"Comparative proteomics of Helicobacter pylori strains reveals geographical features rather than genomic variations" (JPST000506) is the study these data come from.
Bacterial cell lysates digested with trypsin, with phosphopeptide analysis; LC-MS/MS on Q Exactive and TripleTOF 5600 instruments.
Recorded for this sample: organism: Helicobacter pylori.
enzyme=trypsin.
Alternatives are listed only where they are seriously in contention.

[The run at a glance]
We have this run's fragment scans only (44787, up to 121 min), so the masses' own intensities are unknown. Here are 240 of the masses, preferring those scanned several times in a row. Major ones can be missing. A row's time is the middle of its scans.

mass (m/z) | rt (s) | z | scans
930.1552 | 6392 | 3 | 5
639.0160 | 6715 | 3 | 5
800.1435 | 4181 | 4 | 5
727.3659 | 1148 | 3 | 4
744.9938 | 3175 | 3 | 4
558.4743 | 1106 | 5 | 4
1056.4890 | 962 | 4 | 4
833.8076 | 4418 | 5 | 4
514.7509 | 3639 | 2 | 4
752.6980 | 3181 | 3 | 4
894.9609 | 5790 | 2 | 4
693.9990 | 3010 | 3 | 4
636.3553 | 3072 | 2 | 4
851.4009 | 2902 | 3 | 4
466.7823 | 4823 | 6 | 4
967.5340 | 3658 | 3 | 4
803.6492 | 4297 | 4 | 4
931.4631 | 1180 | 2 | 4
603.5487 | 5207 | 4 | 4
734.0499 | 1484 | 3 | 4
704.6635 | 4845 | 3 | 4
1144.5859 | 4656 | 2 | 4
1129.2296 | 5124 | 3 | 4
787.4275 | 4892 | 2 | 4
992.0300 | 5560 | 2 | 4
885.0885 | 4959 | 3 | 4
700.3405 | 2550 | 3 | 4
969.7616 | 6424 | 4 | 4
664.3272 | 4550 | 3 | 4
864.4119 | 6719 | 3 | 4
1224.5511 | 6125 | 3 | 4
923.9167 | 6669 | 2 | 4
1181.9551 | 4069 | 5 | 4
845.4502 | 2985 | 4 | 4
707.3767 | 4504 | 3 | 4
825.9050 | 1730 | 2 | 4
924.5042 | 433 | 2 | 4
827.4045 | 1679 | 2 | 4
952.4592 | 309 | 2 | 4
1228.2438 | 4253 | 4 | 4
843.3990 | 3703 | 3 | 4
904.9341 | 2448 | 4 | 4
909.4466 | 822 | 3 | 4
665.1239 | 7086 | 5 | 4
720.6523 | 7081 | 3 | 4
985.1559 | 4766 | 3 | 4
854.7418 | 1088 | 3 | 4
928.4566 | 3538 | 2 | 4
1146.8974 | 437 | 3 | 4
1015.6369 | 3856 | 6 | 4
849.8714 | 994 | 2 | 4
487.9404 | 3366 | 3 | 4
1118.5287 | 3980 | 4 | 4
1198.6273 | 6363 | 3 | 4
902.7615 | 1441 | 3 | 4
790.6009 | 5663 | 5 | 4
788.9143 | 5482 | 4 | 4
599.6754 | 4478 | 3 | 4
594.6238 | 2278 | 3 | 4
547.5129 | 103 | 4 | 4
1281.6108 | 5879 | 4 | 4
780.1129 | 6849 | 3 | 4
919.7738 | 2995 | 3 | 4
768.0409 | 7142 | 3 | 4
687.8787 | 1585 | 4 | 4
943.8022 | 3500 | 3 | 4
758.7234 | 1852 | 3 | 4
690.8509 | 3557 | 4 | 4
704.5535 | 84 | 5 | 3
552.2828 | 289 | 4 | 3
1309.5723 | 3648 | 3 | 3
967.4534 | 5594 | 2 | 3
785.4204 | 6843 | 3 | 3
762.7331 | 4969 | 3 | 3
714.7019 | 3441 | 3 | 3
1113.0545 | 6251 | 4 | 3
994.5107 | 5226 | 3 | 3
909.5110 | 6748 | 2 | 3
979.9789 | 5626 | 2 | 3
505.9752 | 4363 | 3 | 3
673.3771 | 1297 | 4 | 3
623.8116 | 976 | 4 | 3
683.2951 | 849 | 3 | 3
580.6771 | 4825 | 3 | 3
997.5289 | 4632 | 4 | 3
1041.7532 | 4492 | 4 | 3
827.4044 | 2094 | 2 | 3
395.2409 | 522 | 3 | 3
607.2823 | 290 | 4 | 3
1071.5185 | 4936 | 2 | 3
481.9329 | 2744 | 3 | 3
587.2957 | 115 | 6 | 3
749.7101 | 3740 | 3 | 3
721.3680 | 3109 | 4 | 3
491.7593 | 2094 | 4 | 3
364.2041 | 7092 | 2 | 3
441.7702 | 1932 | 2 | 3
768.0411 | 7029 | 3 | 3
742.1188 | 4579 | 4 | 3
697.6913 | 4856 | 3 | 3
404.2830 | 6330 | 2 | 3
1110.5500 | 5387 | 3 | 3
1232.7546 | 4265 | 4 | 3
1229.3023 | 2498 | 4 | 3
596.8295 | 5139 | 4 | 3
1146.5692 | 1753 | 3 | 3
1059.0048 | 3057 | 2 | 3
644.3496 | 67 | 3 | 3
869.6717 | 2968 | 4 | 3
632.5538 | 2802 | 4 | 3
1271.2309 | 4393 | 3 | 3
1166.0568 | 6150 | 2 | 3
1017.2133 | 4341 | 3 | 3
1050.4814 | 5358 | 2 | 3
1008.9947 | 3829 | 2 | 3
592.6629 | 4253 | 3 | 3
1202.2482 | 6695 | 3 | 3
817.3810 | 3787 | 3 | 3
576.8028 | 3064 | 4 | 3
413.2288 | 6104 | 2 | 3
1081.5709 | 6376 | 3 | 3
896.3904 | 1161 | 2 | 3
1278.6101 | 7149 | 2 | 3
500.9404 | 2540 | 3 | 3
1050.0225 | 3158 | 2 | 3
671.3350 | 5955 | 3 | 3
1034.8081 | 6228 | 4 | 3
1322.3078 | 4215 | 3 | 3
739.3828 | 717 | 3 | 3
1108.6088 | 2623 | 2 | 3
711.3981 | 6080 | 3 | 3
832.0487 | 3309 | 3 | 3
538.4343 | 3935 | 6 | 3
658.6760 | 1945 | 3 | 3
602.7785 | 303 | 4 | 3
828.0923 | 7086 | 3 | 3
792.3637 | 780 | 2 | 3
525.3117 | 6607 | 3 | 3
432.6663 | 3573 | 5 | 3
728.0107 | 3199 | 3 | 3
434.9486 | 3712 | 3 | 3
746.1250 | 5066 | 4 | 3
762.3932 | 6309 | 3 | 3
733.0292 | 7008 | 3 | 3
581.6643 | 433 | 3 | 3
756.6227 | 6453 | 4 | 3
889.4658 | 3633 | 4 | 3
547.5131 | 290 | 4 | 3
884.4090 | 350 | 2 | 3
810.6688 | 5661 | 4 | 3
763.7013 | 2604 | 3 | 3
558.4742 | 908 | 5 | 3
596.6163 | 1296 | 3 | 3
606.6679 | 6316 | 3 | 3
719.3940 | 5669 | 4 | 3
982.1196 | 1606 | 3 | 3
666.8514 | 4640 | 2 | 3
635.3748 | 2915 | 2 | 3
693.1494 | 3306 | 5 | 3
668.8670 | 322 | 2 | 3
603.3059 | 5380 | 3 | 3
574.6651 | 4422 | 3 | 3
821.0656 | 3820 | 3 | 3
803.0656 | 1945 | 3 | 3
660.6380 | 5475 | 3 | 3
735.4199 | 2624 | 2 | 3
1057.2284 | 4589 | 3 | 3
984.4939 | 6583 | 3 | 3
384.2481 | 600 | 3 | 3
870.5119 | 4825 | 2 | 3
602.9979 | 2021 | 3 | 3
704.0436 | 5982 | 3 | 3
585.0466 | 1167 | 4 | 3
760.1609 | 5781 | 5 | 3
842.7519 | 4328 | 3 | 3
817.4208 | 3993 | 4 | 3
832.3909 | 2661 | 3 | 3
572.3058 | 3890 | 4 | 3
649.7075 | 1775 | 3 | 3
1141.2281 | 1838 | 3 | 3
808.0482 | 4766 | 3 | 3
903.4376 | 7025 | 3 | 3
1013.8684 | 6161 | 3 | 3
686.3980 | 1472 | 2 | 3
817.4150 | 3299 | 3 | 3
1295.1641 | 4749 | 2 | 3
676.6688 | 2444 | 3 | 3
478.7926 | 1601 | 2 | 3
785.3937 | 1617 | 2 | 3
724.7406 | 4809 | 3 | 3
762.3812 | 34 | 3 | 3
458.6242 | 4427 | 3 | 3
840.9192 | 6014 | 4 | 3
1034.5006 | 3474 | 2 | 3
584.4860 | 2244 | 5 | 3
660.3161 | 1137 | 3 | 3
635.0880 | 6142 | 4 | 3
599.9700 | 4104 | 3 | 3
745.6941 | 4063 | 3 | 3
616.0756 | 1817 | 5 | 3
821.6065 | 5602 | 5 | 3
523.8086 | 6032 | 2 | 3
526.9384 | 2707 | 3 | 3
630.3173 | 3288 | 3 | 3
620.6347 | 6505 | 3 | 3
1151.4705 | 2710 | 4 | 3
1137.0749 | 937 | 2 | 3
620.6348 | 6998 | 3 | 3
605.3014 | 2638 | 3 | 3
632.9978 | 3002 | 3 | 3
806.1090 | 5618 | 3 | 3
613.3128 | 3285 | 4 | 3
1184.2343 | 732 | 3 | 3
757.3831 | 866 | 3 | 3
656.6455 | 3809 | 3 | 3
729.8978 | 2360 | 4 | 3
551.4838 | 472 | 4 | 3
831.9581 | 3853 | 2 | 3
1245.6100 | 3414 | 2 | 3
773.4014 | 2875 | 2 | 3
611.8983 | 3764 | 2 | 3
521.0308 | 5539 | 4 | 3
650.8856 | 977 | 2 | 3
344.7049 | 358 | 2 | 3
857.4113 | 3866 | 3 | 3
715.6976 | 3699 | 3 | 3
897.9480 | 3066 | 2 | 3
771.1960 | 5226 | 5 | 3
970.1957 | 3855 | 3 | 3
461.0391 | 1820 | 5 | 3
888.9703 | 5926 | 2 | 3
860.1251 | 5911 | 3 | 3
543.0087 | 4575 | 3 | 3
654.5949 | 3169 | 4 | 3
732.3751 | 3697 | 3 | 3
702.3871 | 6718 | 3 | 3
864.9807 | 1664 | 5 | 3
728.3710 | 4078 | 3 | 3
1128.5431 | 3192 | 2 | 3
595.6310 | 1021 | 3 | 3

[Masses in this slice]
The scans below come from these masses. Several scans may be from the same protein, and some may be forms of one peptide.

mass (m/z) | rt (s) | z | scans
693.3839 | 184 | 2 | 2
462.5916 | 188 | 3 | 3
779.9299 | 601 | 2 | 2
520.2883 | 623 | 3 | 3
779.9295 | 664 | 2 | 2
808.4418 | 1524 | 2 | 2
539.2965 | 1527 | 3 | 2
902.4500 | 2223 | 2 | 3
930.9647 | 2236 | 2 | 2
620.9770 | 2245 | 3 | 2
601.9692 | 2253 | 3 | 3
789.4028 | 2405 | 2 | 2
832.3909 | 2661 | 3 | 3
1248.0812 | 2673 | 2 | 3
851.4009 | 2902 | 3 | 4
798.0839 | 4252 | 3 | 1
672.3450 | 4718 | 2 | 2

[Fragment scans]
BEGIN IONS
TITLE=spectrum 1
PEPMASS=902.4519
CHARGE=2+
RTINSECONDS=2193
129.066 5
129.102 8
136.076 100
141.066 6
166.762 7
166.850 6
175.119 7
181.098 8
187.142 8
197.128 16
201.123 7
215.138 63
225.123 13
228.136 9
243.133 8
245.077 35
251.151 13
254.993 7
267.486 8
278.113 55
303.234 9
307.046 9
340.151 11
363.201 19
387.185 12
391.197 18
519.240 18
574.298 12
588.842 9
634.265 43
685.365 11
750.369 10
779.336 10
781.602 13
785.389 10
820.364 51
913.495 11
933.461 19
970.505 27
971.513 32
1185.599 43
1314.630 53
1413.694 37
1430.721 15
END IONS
Leading candidate: GGYIVESQGVEYFLSR, 99%
From: Small ribosomal subunit protein bS1 (rpsA, P56008)
Assigned peaks:
imm Y: 136.076
y1: 175.119
int. LS: 201.123
b3: 278.113
a4: 363.201
b4: 391.197
y5: 685.365
y8: 970.505
y8 isotope: 971.513
y10: 1185.599
y11: 1314.630
y12: 1413.694

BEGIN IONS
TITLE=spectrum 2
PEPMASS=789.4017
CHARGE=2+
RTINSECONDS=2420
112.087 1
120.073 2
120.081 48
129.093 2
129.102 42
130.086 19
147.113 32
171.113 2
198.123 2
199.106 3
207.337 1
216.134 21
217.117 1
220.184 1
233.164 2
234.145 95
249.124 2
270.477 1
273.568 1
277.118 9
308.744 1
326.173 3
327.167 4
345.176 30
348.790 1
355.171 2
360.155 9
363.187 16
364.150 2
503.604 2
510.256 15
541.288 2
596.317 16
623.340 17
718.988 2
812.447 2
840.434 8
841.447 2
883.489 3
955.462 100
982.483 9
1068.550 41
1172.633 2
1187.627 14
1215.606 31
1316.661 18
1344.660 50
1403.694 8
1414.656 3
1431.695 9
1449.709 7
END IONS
Leading candidate: (pyro)-QLTNRPFDIFESK, 99%
From: a variant or close relative of Small ribosomal subunit protein bS1 (rpsA, P56008)
Assigned peaks:
imm R-17: 112.087
imm F: 120.081
y1-18: 129.102
y1-17: 130.086
y1: 147.113
y2-18: 216.134
y2-17: 217.117
y2: 234.145
int. FE-28: 249.124
int. FE: 277.118
b3: 326.173
y3-18: 345.176
int. PFD: 360.155
y3: 363.187
int. FES: 364.150
y4: 510.256
b5: 596.317
y5: 623.340
a7: 812.447
b7: 840.434
b7 isotope: 841.447
b8: 955.462
y8: 982.483
b9: 1068.550
a10: 1187.627
b10: 1215.606
a11: 1316.661
b11: 1344.660
a12: 1403.694
b12-17: 1414.656
b12: 1431.695

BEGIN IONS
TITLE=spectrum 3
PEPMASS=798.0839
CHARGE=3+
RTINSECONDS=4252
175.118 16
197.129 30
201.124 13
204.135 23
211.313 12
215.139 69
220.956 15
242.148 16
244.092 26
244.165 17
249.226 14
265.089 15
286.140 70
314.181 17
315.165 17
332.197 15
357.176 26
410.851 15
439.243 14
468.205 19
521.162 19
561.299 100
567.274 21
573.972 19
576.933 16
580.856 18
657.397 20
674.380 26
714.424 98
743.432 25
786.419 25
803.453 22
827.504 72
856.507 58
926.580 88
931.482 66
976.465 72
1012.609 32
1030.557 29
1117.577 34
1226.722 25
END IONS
Leading candidate: LGDIANYLTSNLSVEQITQQGK, 90%
From: Restriction endonuclease subunit S (AA973_06670, A0A1A9H9Z3)
Assigned peaks:
y2: 204.135
b3: 286.140
y3-18: 314.181
y3-17: 315.165
y3: 332.197
int. VEQ: 357.176
y5: 561.299
b6-17: 567.274
y6: 674.380
y8: 931.482
y9: 1030.557
y10: 1117.577

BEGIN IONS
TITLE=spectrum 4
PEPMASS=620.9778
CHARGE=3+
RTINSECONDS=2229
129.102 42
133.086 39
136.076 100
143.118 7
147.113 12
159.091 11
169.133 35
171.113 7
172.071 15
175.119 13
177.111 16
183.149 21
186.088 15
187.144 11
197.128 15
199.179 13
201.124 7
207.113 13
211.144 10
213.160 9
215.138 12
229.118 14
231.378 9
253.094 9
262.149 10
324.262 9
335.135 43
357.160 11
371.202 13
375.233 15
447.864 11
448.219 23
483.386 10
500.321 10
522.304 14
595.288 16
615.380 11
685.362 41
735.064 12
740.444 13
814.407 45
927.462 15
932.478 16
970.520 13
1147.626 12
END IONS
Against scan 1, this peptide measures about 57.02 Da heavier. Recurring here: scan 1's y1 and y5. Moved by the same mass: scan 1's b3 to 335.135, b4 to 448.219.
Leading candidate: (cam)-GGYIVESQGVEYFLSR, 70%
From: Small ribosomal subunit protein bS1 (rpsA, P56008), if the peptide is right
Assigned peaks:
imm Y: 136.076
b2: 172.071
y1: 175.119
int. QG: 186.088
int. LS: 201.124
int. IV: 213.160
int. VE: 229.118
y2: 262.149
b3: 335.135
y3: 375.233
b4: 448.219
y4: 522.304
y5: 685.362
y6: 814.407

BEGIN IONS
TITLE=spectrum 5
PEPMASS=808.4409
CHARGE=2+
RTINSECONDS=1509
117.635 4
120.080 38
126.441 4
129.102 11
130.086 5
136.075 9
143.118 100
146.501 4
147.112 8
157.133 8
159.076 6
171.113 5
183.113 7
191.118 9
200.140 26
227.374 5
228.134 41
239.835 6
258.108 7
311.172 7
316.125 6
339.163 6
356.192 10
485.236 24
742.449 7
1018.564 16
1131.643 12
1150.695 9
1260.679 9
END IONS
Leading candidate: (cam)-IGQEITC(cam)VVVAIEK, 35%
From: Small ribosomal subunit protein bS1 (rpsA, P56008), if the peptide is right
Assigned peaks:
y1-18: 129.102
y1-17: 130.086
a1: 143.118
y1: 147.112
b1: 171.113
a2: 200.140
b2: 228.134
int. QE: 258.108
b3-17: 339.163
b3: 356.192
b4: 485.236
y9: 1018.564
y10: 1131.643
y11: 1260.679

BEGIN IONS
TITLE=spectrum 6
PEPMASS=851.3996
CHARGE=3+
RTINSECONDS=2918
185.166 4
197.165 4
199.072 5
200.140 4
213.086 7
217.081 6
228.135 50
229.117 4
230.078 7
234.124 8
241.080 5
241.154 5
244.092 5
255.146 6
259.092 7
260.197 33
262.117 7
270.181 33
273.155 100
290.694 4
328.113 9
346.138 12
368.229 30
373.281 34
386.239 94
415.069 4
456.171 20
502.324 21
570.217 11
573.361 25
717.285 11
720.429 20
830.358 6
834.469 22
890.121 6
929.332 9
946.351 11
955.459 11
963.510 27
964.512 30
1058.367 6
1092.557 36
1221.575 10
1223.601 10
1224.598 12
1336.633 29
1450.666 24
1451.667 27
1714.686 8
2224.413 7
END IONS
Leading candidate: (cam)-SKIPDDQNFNDEEENFAELLK, 70%
From: a variant or close relative of Small ribosomal subunit protein bS1 (rpsA, P56008), if the peptide is right
Assigned peaks:
int. PD: 213.086
int. ND: 230.078
int. NF-28: 234.124
int. EE-18: 241.080
int. DQ: 244.092
b2-18: 255.146
int. EE: 259.092
y2: 260.197
int. NF: 262.117
b2: 273.155
int. PDD: 328.113
b3-18: 368.229
y3: 373.281
b3: 386.239
int. PDDQ: 456.171
y4: 502.324
int. PDDQN: 570.217
y5: 573.361
int. PDDQNF: 717.285
y6: 720.429
y7: 834.469
y8: 963.510
y8 isotope: 964.512
y9: 1092.557
y11: 1336.633
y12: 1450.666
y12 isotope: 1451.667

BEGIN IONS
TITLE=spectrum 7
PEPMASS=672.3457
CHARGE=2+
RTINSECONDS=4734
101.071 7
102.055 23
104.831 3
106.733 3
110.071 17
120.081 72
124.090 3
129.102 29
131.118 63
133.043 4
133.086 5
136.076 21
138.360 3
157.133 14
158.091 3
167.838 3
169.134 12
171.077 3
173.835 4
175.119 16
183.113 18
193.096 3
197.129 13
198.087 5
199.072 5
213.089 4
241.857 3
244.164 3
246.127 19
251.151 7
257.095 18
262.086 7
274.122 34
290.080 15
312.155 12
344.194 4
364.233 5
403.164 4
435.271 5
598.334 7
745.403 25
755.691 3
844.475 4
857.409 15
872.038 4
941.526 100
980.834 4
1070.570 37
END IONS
Leading candidate: LC(cam)EPVFYFLR, 99%
From: Membrane protein (AA977_02965, A0A1A9HF28)
Assigned peaks:
imm E: 102.055
imm F: 120.081
imm C(cam): 133.043
imm Y: 136.076
y1-17: 158.091
int. PV-28: 169.134
y1: 175.119
int. PV: 197.129
a2: 246.127
int. C(cam)E-28: 262.086
b2: 274.122
int. C(cam)E: 290.080
int. PVF: 344.194
b3: 403.164
y3: 435.271
y4: 598.334
y5: 745.403
y6: 844.475
y7: 941.526
y8: 1070.570

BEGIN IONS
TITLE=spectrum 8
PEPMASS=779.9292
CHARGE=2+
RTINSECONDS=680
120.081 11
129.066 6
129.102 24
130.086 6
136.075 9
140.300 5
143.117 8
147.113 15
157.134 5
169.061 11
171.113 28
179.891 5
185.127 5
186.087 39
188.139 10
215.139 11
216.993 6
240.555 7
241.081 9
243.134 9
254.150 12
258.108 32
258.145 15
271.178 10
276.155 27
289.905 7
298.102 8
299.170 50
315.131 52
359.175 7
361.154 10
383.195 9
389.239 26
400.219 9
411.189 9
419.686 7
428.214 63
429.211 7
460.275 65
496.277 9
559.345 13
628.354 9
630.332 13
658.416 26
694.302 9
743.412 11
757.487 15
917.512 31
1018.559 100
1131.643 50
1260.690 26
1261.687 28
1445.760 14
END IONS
Leading candidate: IGQEITC(cam)VVVAIEK, 99%
From: Small ribosomal subunit protein bS1 (rpsA, P56008)
Assigned peaks:
y1-18: 129.102
y1-17: 130.086
a2: 143.117
y1: 147.113
int. AI-28: 157.134
b2: 171.113
int. AI: 185.127
int. GQ: 186.087
int. IT: 215.139
int. EI: 243.134
int. QE: 258.108
y2-18: 258.145
a3: 271.178
y2: 276.155
b3: 299.170
int. GQE: 315.131
int. C(cam)VV: 359.175
int. TC(cam)V: 361.154
y3: 389.239
a4: 400.219
b4-17: 411.189
b4: 428.214
b4 isotope: 429.211
y4: 460.275
y5: 559.345
y6: 658.416
y7: 757.487
y8: 917.512
y9: 1018.559
y10: 1131.643
y11: 1260.690
y11 isotope: 1261.687
y13: 1445.760

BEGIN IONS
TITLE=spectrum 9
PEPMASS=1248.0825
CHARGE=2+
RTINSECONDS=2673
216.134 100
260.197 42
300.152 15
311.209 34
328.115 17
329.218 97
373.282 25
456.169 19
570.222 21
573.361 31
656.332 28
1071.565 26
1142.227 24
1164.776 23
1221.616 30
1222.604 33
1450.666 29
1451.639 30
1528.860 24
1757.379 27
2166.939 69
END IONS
Leading candidate: SKIPDDQNFNDEEENFAELLK, 90%
From: a variant or close relative of Small ribosomal subunit protein bS1 (rpsA, P56008)
Assigned peaks:
b2: 216.134
y2: 260.197
b3-18: 311.209
int. PDD: 328.115
b3: 329.218
y3: 373.282
int. PDDQ: 456.169
int. PDDQN: 570.222
y5: 573.361
b6: 656.332
y10: 1221.616
y10 isotope: 1222.604
y12: 1450.666
y18: 2166.939

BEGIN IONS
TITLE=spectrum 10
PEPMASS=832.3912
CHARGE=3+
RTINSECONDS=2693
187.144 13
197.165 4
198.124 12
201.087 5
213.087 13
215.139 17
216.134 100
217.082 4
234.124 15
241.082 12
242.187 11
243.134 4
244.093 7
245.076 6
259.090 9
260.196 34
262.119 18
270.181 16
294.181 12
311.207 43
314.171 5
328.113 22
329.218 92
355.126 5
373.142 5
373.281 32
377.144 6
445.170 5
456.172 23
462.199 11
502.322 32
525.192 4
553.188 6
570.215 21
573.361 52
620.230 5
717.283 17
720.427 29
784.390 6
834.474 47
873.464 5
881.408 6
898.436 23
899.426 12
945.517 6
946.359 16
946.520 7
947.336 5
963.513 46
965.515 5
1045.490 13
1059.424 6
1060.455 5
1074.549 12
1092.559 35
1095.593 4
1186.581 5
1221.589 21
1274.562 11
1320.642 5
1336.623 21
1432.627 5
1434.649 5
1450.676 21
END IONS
Same neutral mass as scan 9, in a different charge state and at about the same time. Recurring here: that scan's b2, b3, y2, y3, y5, y10 and y12.
Leading candidate: SKIPDDQNFNDEEENFAELLK, 99%
From: a variant or close relative of Small ribosomal subunit protein bS1 (rpsA, P56008)
Assigned peaks:
y3^2: 187.144
b2-18: 198.124
int. AE: 201.087
int. PD: 213.087
int. EL-28: 215.139
b2: 216.134
int. DE-28: 217.082
int. NF-28: 234.124
int. EE-18: 241.082
y2-18: 242.187
int. EL: 243.134
int. DQ: 244.093
int. DE: 245.076
int. EE: 259.090
y2: 260.196
int. NF: 262.119
b3-18: 311.207
int. AEL: 314.171
int. PDD: 328.113
b3: 329.218
int. EEN-18: 355.126
int. EEN: 373.142
y3: 373.281
int. FND: 377.144
int. PDDQ: 456.172
int. ENFA: 462.199
y4: 502.322
int. PDDQN: 570.215
y5: 573.361
int. PDDQNF: 717.283
y6: 720.427
b7: 784.390
y7: 834.474
b8-17: 881.408
b8: 898.436
b8 isotope: 899.426
y8-18: 945.517
y8: 963.513
b9: 1045.490
y9-18: 1074.549
y9: 1092.559
y10: 1221.589
b11: 1274.562
y11: 1336.623
y12: 1450.676

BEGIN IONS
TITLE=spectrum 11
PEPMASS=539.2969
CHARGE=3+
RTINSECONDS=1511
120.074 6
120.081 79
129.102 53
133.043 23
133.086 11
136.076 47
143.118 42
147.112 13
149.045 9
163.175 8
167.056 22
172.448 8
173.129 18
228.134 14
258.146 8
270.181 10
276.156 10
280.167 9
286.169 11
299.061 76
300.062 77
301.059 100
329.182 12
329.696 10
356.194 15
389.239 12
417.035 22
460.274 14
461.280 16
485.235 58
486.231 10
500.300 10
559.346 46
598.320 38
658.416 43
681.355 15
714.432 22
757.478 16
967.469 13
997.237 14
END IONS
Compared with scan 8, this peptide measures about 57.03 Da heavier. Recurring here: scan 8's y1, y2, y3, y4, y5, y6 and y7. Shifted by that mass: scan 8's b2 to 228.134, b3 to 356.194, b4 to 485.235.
Leading candidate: (cam)-IGQEITC(cam)VVVAIEK, 75%
From: Small ribosomal subunit protein bS1 (rpsA, P56008), if the peptide is right
Assigned peaks:
y1-18: 129.102
imm C(cam): 133.043
a1: 143.118
y1: 147.112
b2: 228.134
y2-18: 258.146
int. VVA: 270.181
y2: 276.156
b3: 356.194
y3: 389.239
y4: 460.274
b4: 485.235
b4 isotope: 486.231
y5: 559.346
b5: 598.320
y6: 658.416
b6-18: 681.355
y7: 757.478

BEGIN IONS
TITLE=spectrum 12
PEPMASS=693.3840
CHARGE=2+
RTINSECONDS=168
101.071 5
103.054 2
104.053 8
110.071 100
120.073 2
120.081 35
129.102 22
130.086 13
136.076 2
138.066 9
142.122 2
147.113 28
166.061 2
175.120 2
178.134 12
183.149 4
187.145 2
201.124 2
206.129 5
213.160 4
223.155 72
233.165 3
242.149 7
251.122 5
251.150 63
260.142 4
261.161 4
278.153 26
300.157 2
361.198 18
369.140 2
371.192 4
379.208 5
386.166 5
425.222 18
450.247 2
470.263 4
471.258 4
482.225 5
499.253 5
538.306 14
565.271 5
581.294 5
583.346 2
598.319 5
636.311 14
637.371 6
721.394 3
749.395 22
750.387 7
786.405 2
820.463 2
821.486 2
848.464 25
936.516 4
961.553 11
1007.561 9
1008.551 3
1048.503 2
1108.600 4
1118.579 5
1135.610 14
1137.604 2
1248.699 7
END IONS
Leading candidate: HLQADAIVLFMK, 99%
From: DNA protection during starvation protein (dps, P43313)
Assigned peaks:
imm Q: 101.071
imm M: 104.053
imm H: 110.071
imm F: 120.081
y1-18: 129.102
y1-17: 130.086
y1: 147.113
int. IV: 213.160
a2: 223.155
int. LF-28: 233.165
int. LQ: 242.149
b2: 251.150
y2-18: 260.142
int. LF: 261.161
y2: 278.153
int. DAI: 300.157
b3-18: 361.198
int. ADAI: 371.192
b3: 379.208
int. QADA: 386.166
y3: 425.222
b4: 450.247
y4: 538.306
b5: 565.271
b6: 636.311
y5: 637.371
a7: 721.394
b7: 749.395
b7 isotope: 750.387
a8: 820.463
y7: 821.486
b8: 848.464
y8: 936.516
b9: 961.553
y9: 1007.561
y9 isotope: 1008.551
b10: 1108.600
y10-17: 1118.579
y10: 1135.610
y11: 1248.699

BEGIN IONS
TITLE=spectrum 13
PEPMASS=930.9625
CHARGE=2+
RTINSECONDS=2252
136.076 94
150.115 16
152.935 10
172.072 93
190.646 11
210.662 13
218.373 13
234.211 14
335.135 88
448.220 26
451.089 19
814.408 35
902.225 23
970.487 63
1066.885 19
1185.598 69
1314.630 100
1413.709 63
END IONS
Leading candidate: (cam)-GGYIVESQGVEYFLSR, 35%
From: Small ribosomal subunit protein bS1 (rpsA, P56008), if the peptide is right
Assigned peaks:
imm Y: 136.076
b2: 172.072
b3: 335.135
b4: 448.220
y6: 814.408
y8: 970.487
y10: 1185.598
y11: 1314.630
y12: 1413.709

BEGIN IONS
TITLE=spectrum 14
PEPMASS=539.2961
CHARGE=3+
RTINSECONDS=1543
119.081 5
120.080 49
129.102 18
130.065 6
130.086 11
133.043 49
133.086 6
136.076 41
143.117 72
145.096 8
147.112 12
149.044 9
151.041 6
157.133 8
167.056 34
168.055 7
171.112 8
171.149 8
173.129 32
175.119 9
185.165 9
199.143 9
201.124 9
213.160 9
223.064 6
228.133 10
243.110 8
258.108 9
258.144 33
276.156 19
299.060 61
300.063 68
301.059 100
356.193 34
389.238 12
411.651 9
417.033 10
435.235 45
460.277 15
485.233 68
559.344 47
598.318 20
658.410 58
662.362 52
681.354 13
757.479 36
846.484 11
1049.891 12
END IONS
Compared with scan 8, the neutral mass is about 57.02 Da heavier. Recurring here: scan 8's y1, y2, y3, y4, y5, y6 and y7. Moved by the same mass: that scan's b2 to 228.133, b3 to 356.193, b4 to 485.233.
Leading candidate: (cam)-IGQEITC(cam)VVVAIEK, 90%
From: Small ribosomal subunit protein bS1 (rpsA, P56008)
Assigned peaks:
y1-18: 129.102
y2-17^2: 130.065
y1-17: 130.086
imm C(cam): 133.043
a1: 143.117
y1: 147.112
b1: 171.112
b2: 228.133
y2-18: 258.144
y2: 276.156
b3: 356.193
y3: 389.238
y4: 460.277
b4: 485.233
y5: 559.344
b5: 598.318
y6: 658.410
b6-18: 681.354
y7: 757.479

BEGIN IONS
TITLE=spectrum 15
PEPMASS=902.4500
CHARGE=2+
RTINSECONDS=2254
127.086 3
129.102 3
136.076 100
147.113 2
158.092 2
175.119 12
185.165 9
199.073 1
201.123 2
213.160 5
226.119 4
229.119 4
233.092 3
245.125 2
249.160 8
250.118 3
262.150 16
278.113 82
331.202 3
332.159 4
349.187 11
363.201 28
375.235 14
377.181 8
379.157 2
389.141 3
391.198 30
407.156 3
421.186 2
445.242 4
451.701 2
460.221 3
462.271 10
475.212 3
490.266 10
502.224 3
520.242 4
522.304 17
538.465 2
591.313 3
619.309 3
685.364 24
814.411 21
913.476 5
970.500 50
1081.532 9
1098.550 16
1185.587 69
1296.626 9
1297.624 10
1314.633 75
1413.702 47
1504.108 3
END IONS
The same precursor as scan 1. Shared peaks include scan 1's b3, b4, y1, y5, y8, y10, y11 and y12.
Leading candidate: GGYIVESQGVEYFLSR, 99%
From: Small ribosomal subunit protein bS1 (rpsA, P56008)
Assigned peaks:
imm Y: 136.076
y1-17: 158.092
y1: 175.119
int. IV-28: 185.165
int. LS: 201.123
int. IV: 213.160
int. VE: 229.119
y2-17: 245.125
a3: 250.118
y2: 262.150
b3: 278.113
a4: 363.201
y3: 375.235
b4: 391.198
a5: 462.271
b5: 490.266
y4: 522.304
a6: 591.313
b6: 619.309
y5: 685.364
y6: 814.411
y7: 913.476
y8: 970.500
y9-17: 1081.532
y9: 1098.550
y10: 1185.587
y11-18: 1296.626
y11-18 isotope: 1297.624
y11: 1314.633
y12: 1413.702

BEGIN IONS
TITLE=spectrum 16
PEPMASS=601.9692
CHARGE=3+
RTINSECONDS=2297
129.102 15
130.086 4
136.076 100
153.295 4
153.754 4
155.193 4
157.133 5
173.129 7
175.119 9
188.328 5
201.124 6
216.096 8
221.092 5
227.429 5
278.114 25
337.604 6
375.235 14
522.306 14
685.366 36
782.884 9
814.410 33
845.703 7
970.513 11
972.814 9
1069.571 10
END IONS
Same neutral mass as scan 15, in a different charge state. Shared peaks include scan 15's b3, y1, y3, y4, y5 and y6.
Leading candidate: GGYIVESQGVEYFLSR, 90%
From: Small ribosomal subunit protein bS1 (rpsA, P56008)
Assigned peaks:
imm Y: 136.076
int. LS-28: 173.129
y1: 175.119
int. LS: 201.124
int. SQ: 216.096
int. GY: 221.092
b3: 278.114
y3: 375.235
y4: 522.306
y5: 685.366
y6: 814.410

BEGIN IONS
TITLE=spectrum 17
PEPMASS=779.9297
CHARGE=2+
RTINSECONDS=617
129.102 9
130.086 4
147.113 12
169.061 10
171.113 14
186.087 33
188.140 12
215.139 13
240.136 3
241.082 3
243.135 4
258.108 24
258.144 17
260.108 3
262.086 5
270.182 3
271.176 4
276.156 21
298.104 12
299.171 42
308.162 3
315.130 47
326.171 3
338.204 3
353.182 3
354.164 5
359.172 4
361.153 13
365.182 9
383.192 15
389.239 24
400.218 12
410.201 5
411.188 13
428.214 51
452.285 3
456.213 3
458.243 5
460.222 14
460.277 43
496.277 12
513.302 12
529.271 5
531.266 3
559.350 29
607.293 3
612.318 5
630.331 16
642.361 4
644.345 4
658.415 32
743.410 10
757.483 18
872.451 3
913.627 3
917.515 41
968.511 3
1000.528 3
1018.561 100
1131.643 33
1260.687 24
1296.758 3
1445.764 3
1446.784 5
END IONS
The same precursor as scan 8. Recurring here: that scan's y5, y6, y7, y8, y9, y10, y11 and y13.
Leading candidate: IGQEITC(cam)VVVAIEK, 99%
From: Small ribosomal subunit protein bS1 (rpsA, P56008)
Assigned peaks:
y1-18: 129.102
y1-17: 130.086
y1: 147.113
b2: 171.113
int. GQ: 186.087
int. IT: 215.139
int. EI: 243.135
int. QE: 258.108
y2-18: 258.144
int. C(cam)V: 260.108
int. TC(cam): 262.086
int. VVA: 270.182
a3: 271.176
y2: 276.156
b3: 299.171
int. GQE: 315.130
int. C(cam)VV: 359.172
int. TC(cam)V: 361.153
y3: 389.239
a4: 400.218
b4-18: 410.201
b4-17: 411.188
b4: 428.214
int. C(cam)VVV: 458.243
int. TC(cam)VV: 460.222
y4: 460.277
y5: 559.350
y6: 658.415
y7: 757.483
y8: 917.515
y9: 1018.561
y10: 1131.643
y11: 1260.687
y13: 1445.764
y13 isotope: 1446.784

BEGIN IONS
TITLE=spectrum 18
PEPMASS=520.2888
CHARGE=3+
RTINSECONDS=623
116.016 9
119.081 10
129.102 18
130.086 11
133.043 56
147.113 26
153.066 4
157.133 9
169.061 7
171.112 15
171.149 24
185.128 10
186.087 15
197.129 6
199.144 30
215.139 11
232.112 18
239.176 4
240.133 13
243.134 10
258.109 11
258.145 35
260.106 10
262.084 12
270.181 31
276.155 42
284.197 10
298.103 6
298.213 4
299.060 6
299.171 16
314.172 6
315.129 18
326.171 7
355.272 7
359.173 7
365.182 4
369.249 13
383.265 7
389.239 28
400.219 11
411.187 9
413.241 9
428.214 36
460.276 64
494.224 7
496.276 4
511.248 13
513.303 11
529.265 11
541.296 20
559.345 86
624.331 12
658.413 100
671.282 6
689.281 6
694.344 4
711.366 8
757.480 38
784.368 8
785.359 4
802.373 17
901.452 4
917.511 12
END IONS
The same neutral mass as scan 17, in a different charge state and at about the same time. The peaks in common include that scan's y1, y2, y3, y4, y5, y6, y7 and y8.
Leading candidate: IGQEITC(cam)VVVAIEK, 99%
From: Small ribosomal subunit protein bS1 (rpsA, P56008)
Assigned peaks:
y1-18: 129.102
y1-17: 130.086
imm C(cam): 133.043
y1: 147.113
int. AI-28: 157.133
b2: 171.112
int. VV-28: 171.149
int. AI: 185.128
int. GQ: 186.087
int. IT-18: 197.129
int. VV: 199.144
int. IT: 215.139
int. C(cam)V-28: 232.112
int. EI: 243.134
int. QE: 258.109
y2-18: 258.145
int. C(cam)V: 260.106
int. TC(cam): 262.084
int. VVA: 270.181
y2: 276.155
int. VAI: 284.197
int. VVV: 298.213
b3: 299.171
int. AIE: 314.172
int. GQE: 315.129
int. C(cam)VV: 359.173
int. VVVA: 369.249
int. VVAI: 383.265
y3: 389.239
a4: 400.219
b4-17: 411.187
int. VAIE: 413.241
b4: 428.214
y4: 460.276
a5: 513.303
b5: 541.296
y5: 559.345
b6-18: 624.331
y6: 658.413
y7: 757.480
b7-18: 784.368
b7-18 isotope: 785.359
b7: 802.373
b8: 901.452
y8: 917.511

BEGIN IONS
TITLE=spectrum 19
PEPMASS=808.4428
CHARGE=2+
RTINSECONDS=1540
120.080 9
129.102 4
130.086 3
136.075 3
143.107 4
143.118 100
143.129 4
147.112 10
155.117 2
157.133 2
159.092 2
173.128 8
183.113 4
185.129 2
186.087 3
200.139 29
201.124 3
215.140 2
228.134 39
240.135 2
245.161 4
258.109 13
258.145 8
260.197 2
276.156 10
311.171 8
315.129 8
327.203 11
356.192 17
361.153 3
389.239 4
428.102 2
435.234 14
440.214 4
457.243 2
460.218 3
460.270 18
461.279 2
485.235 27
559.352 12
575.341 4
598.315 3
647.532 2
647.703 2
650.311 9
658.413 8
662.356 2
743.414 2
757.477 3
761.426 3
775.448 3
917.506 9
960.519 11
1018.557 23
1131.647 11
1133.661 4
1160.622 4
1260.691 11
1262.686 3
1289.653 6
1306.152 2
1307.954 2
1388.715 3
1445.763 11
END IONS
Same neutral mass as scan 14, at another charge and at about the same time. Shared peaks include scan 14's b5, y1, y2, y3, y4, y5, y6 and y7.
Leading candidate: (cam)-IGQEITC(cam)VVVAIEK, 90%
From: Small ribosomal subunit protein bS1 (rpsA, P56008)
Assigned peaks:
y1-18: 129.102
y1-17: 130.086
a1: 143.118
y1: 147.112
int. AI-28: 157.133
int. AI: 185.129
int. GQ: 186.087
a2: 200.139
int. IT: 215.140
b2: 228.134
int. QE: 258.109
y2-18: 258.145
y2: 276.156
int. GQE: 315.129
b3: 356.192
int. TC(cam)V: 361.153
y3: 389.239
a4: 457.243
int. TC(cam)VV: 460.218
y4: 460.270
y4 isotope: 461.279
b4: 485.235
y5: 559.352
b5: 598.315
y6: 658.413
y7: 757.477
y8: 917.506
y9: 1018.557
y10: 1131.647
y11: 1260.691
y12: 1388.715
y13: 1445.763

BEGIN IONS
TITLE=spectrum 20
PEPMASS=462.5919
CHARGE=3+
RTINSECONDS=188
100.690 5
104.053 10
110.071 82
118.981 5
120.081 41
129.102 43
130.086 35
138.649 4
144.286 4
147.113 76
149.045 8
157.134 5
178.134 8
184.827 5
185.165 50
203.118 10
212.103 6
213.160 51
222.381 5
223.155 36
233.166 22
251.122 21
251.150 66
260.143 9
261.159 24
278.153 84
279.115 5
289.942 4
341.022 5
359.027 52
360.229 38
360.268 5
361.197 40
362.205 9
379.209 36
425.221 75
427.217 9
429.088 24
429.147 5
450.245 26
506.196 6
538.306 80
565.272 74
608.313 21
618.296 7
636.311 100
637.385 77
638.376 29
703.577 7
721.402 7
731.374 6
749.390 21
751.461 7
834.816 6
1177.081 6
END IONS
Same neutral mass as scan 12, at another charge and at about the same time. Recurring here: that scan's b4, b5, b6, b7, y1, y2, y3 and y4.
Leading candidate: HLQADAIVLFMK, 99%
From: DNA protection during starvation protein (dps, P43313)
Assigned peaks:
imm M: 104.053
imm H: 110.071
imm F: 120.081
y1-18: 129.102
y1-17: 130.086
y1: 147.113
int. IV-28: 185.165
int. IV: 213.160
a2: 223.155
int. LF-28: 233.166
int. FM-28: 251.122
b2: 251.150
y2-18: 260.143
int. LF: 261.159
y2: 278.153
int. FM: 279.115
int. VLF: 360.229
b3-18: 361.197
b3-18 isotope: 362.205
b3: 379.209
y3: 425.221
b4: 450.245
y4: 538.306
b5: 565.272
a6: 608.313
b6-18: 618.296
b6: 636.311
a7: 721.402
b7-18: 731.374
b7: 749.390

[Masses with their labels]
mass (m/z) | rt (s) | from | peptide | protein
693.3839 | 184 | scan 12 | HLQADAIVLFMK | dps
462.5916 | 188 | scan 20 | HLQADAIVLFMK | dps
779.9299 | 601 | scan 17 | IGQEITC(cam)VVVAIEK | rpsA
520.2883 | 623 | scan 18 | IGQEITC(cam)VVVAIEK | rpsA
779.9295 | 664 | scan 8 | IGQEITC(cam)VVVAIEK | rpsA
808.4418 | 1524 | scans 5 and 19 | (cam)-IGQEITC(cam)VVVAIEK | rpsA
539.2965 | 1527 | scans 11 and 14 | (cam)-IGQEITC(cam)VVVAIEK | rpsA
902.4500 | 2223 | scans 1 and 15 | GGYIVESQGVEYFLSR | rpsA
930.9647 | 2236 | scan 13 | (cam)-GGYIVESQGVEYFLSR (only a guess) | rpsA, if the peptide is right
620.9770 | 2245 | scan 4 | (cam)-GGYIVESQGVEYFLSR (uncertain) | rpsA, if the peptide is right
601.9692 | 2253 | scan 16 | GGYIVESQGVEYFLSR | rpsA
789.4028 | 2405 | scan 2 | (pyro)-QLTNRPFDIFESK | a variant or close relative of rpsA
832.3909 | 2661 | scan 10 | SKIPDDQNFNDEEENFAELLK | a variant or close relative of rpsA
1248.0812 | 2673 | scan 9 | SKIPDDQNFNDEEENFAELLK | a variant or close relative of rpsA
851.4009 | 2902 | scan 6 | (cam)-SKIPDDQNFNDEEENFAELLK (uncertain) | a variant or close relative of rpsA, if the peptide is right
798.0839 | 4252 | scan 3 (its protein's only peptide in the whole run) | LGDIANYLTSNLSVEQITQQGK | Restriction endonuclease subunit S (A0A1A9H9Z3) (rests on one peptide)
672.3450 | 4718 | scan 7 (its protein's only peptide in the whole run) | LC(cam)EPVFYFLR | Membrane protein (A0A1A9HF28) (rests on one peptide)

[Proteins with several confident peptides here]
- Scans 1, 2, 8, 9, 10, 14, 15, 16, 17, 18 and 19: 4 peptides of Small ribosomal subunit protein bS1 (rpsA, P56008) or of its close relatives. Scans 4, 5, 6, 11 and 13 may belong here too.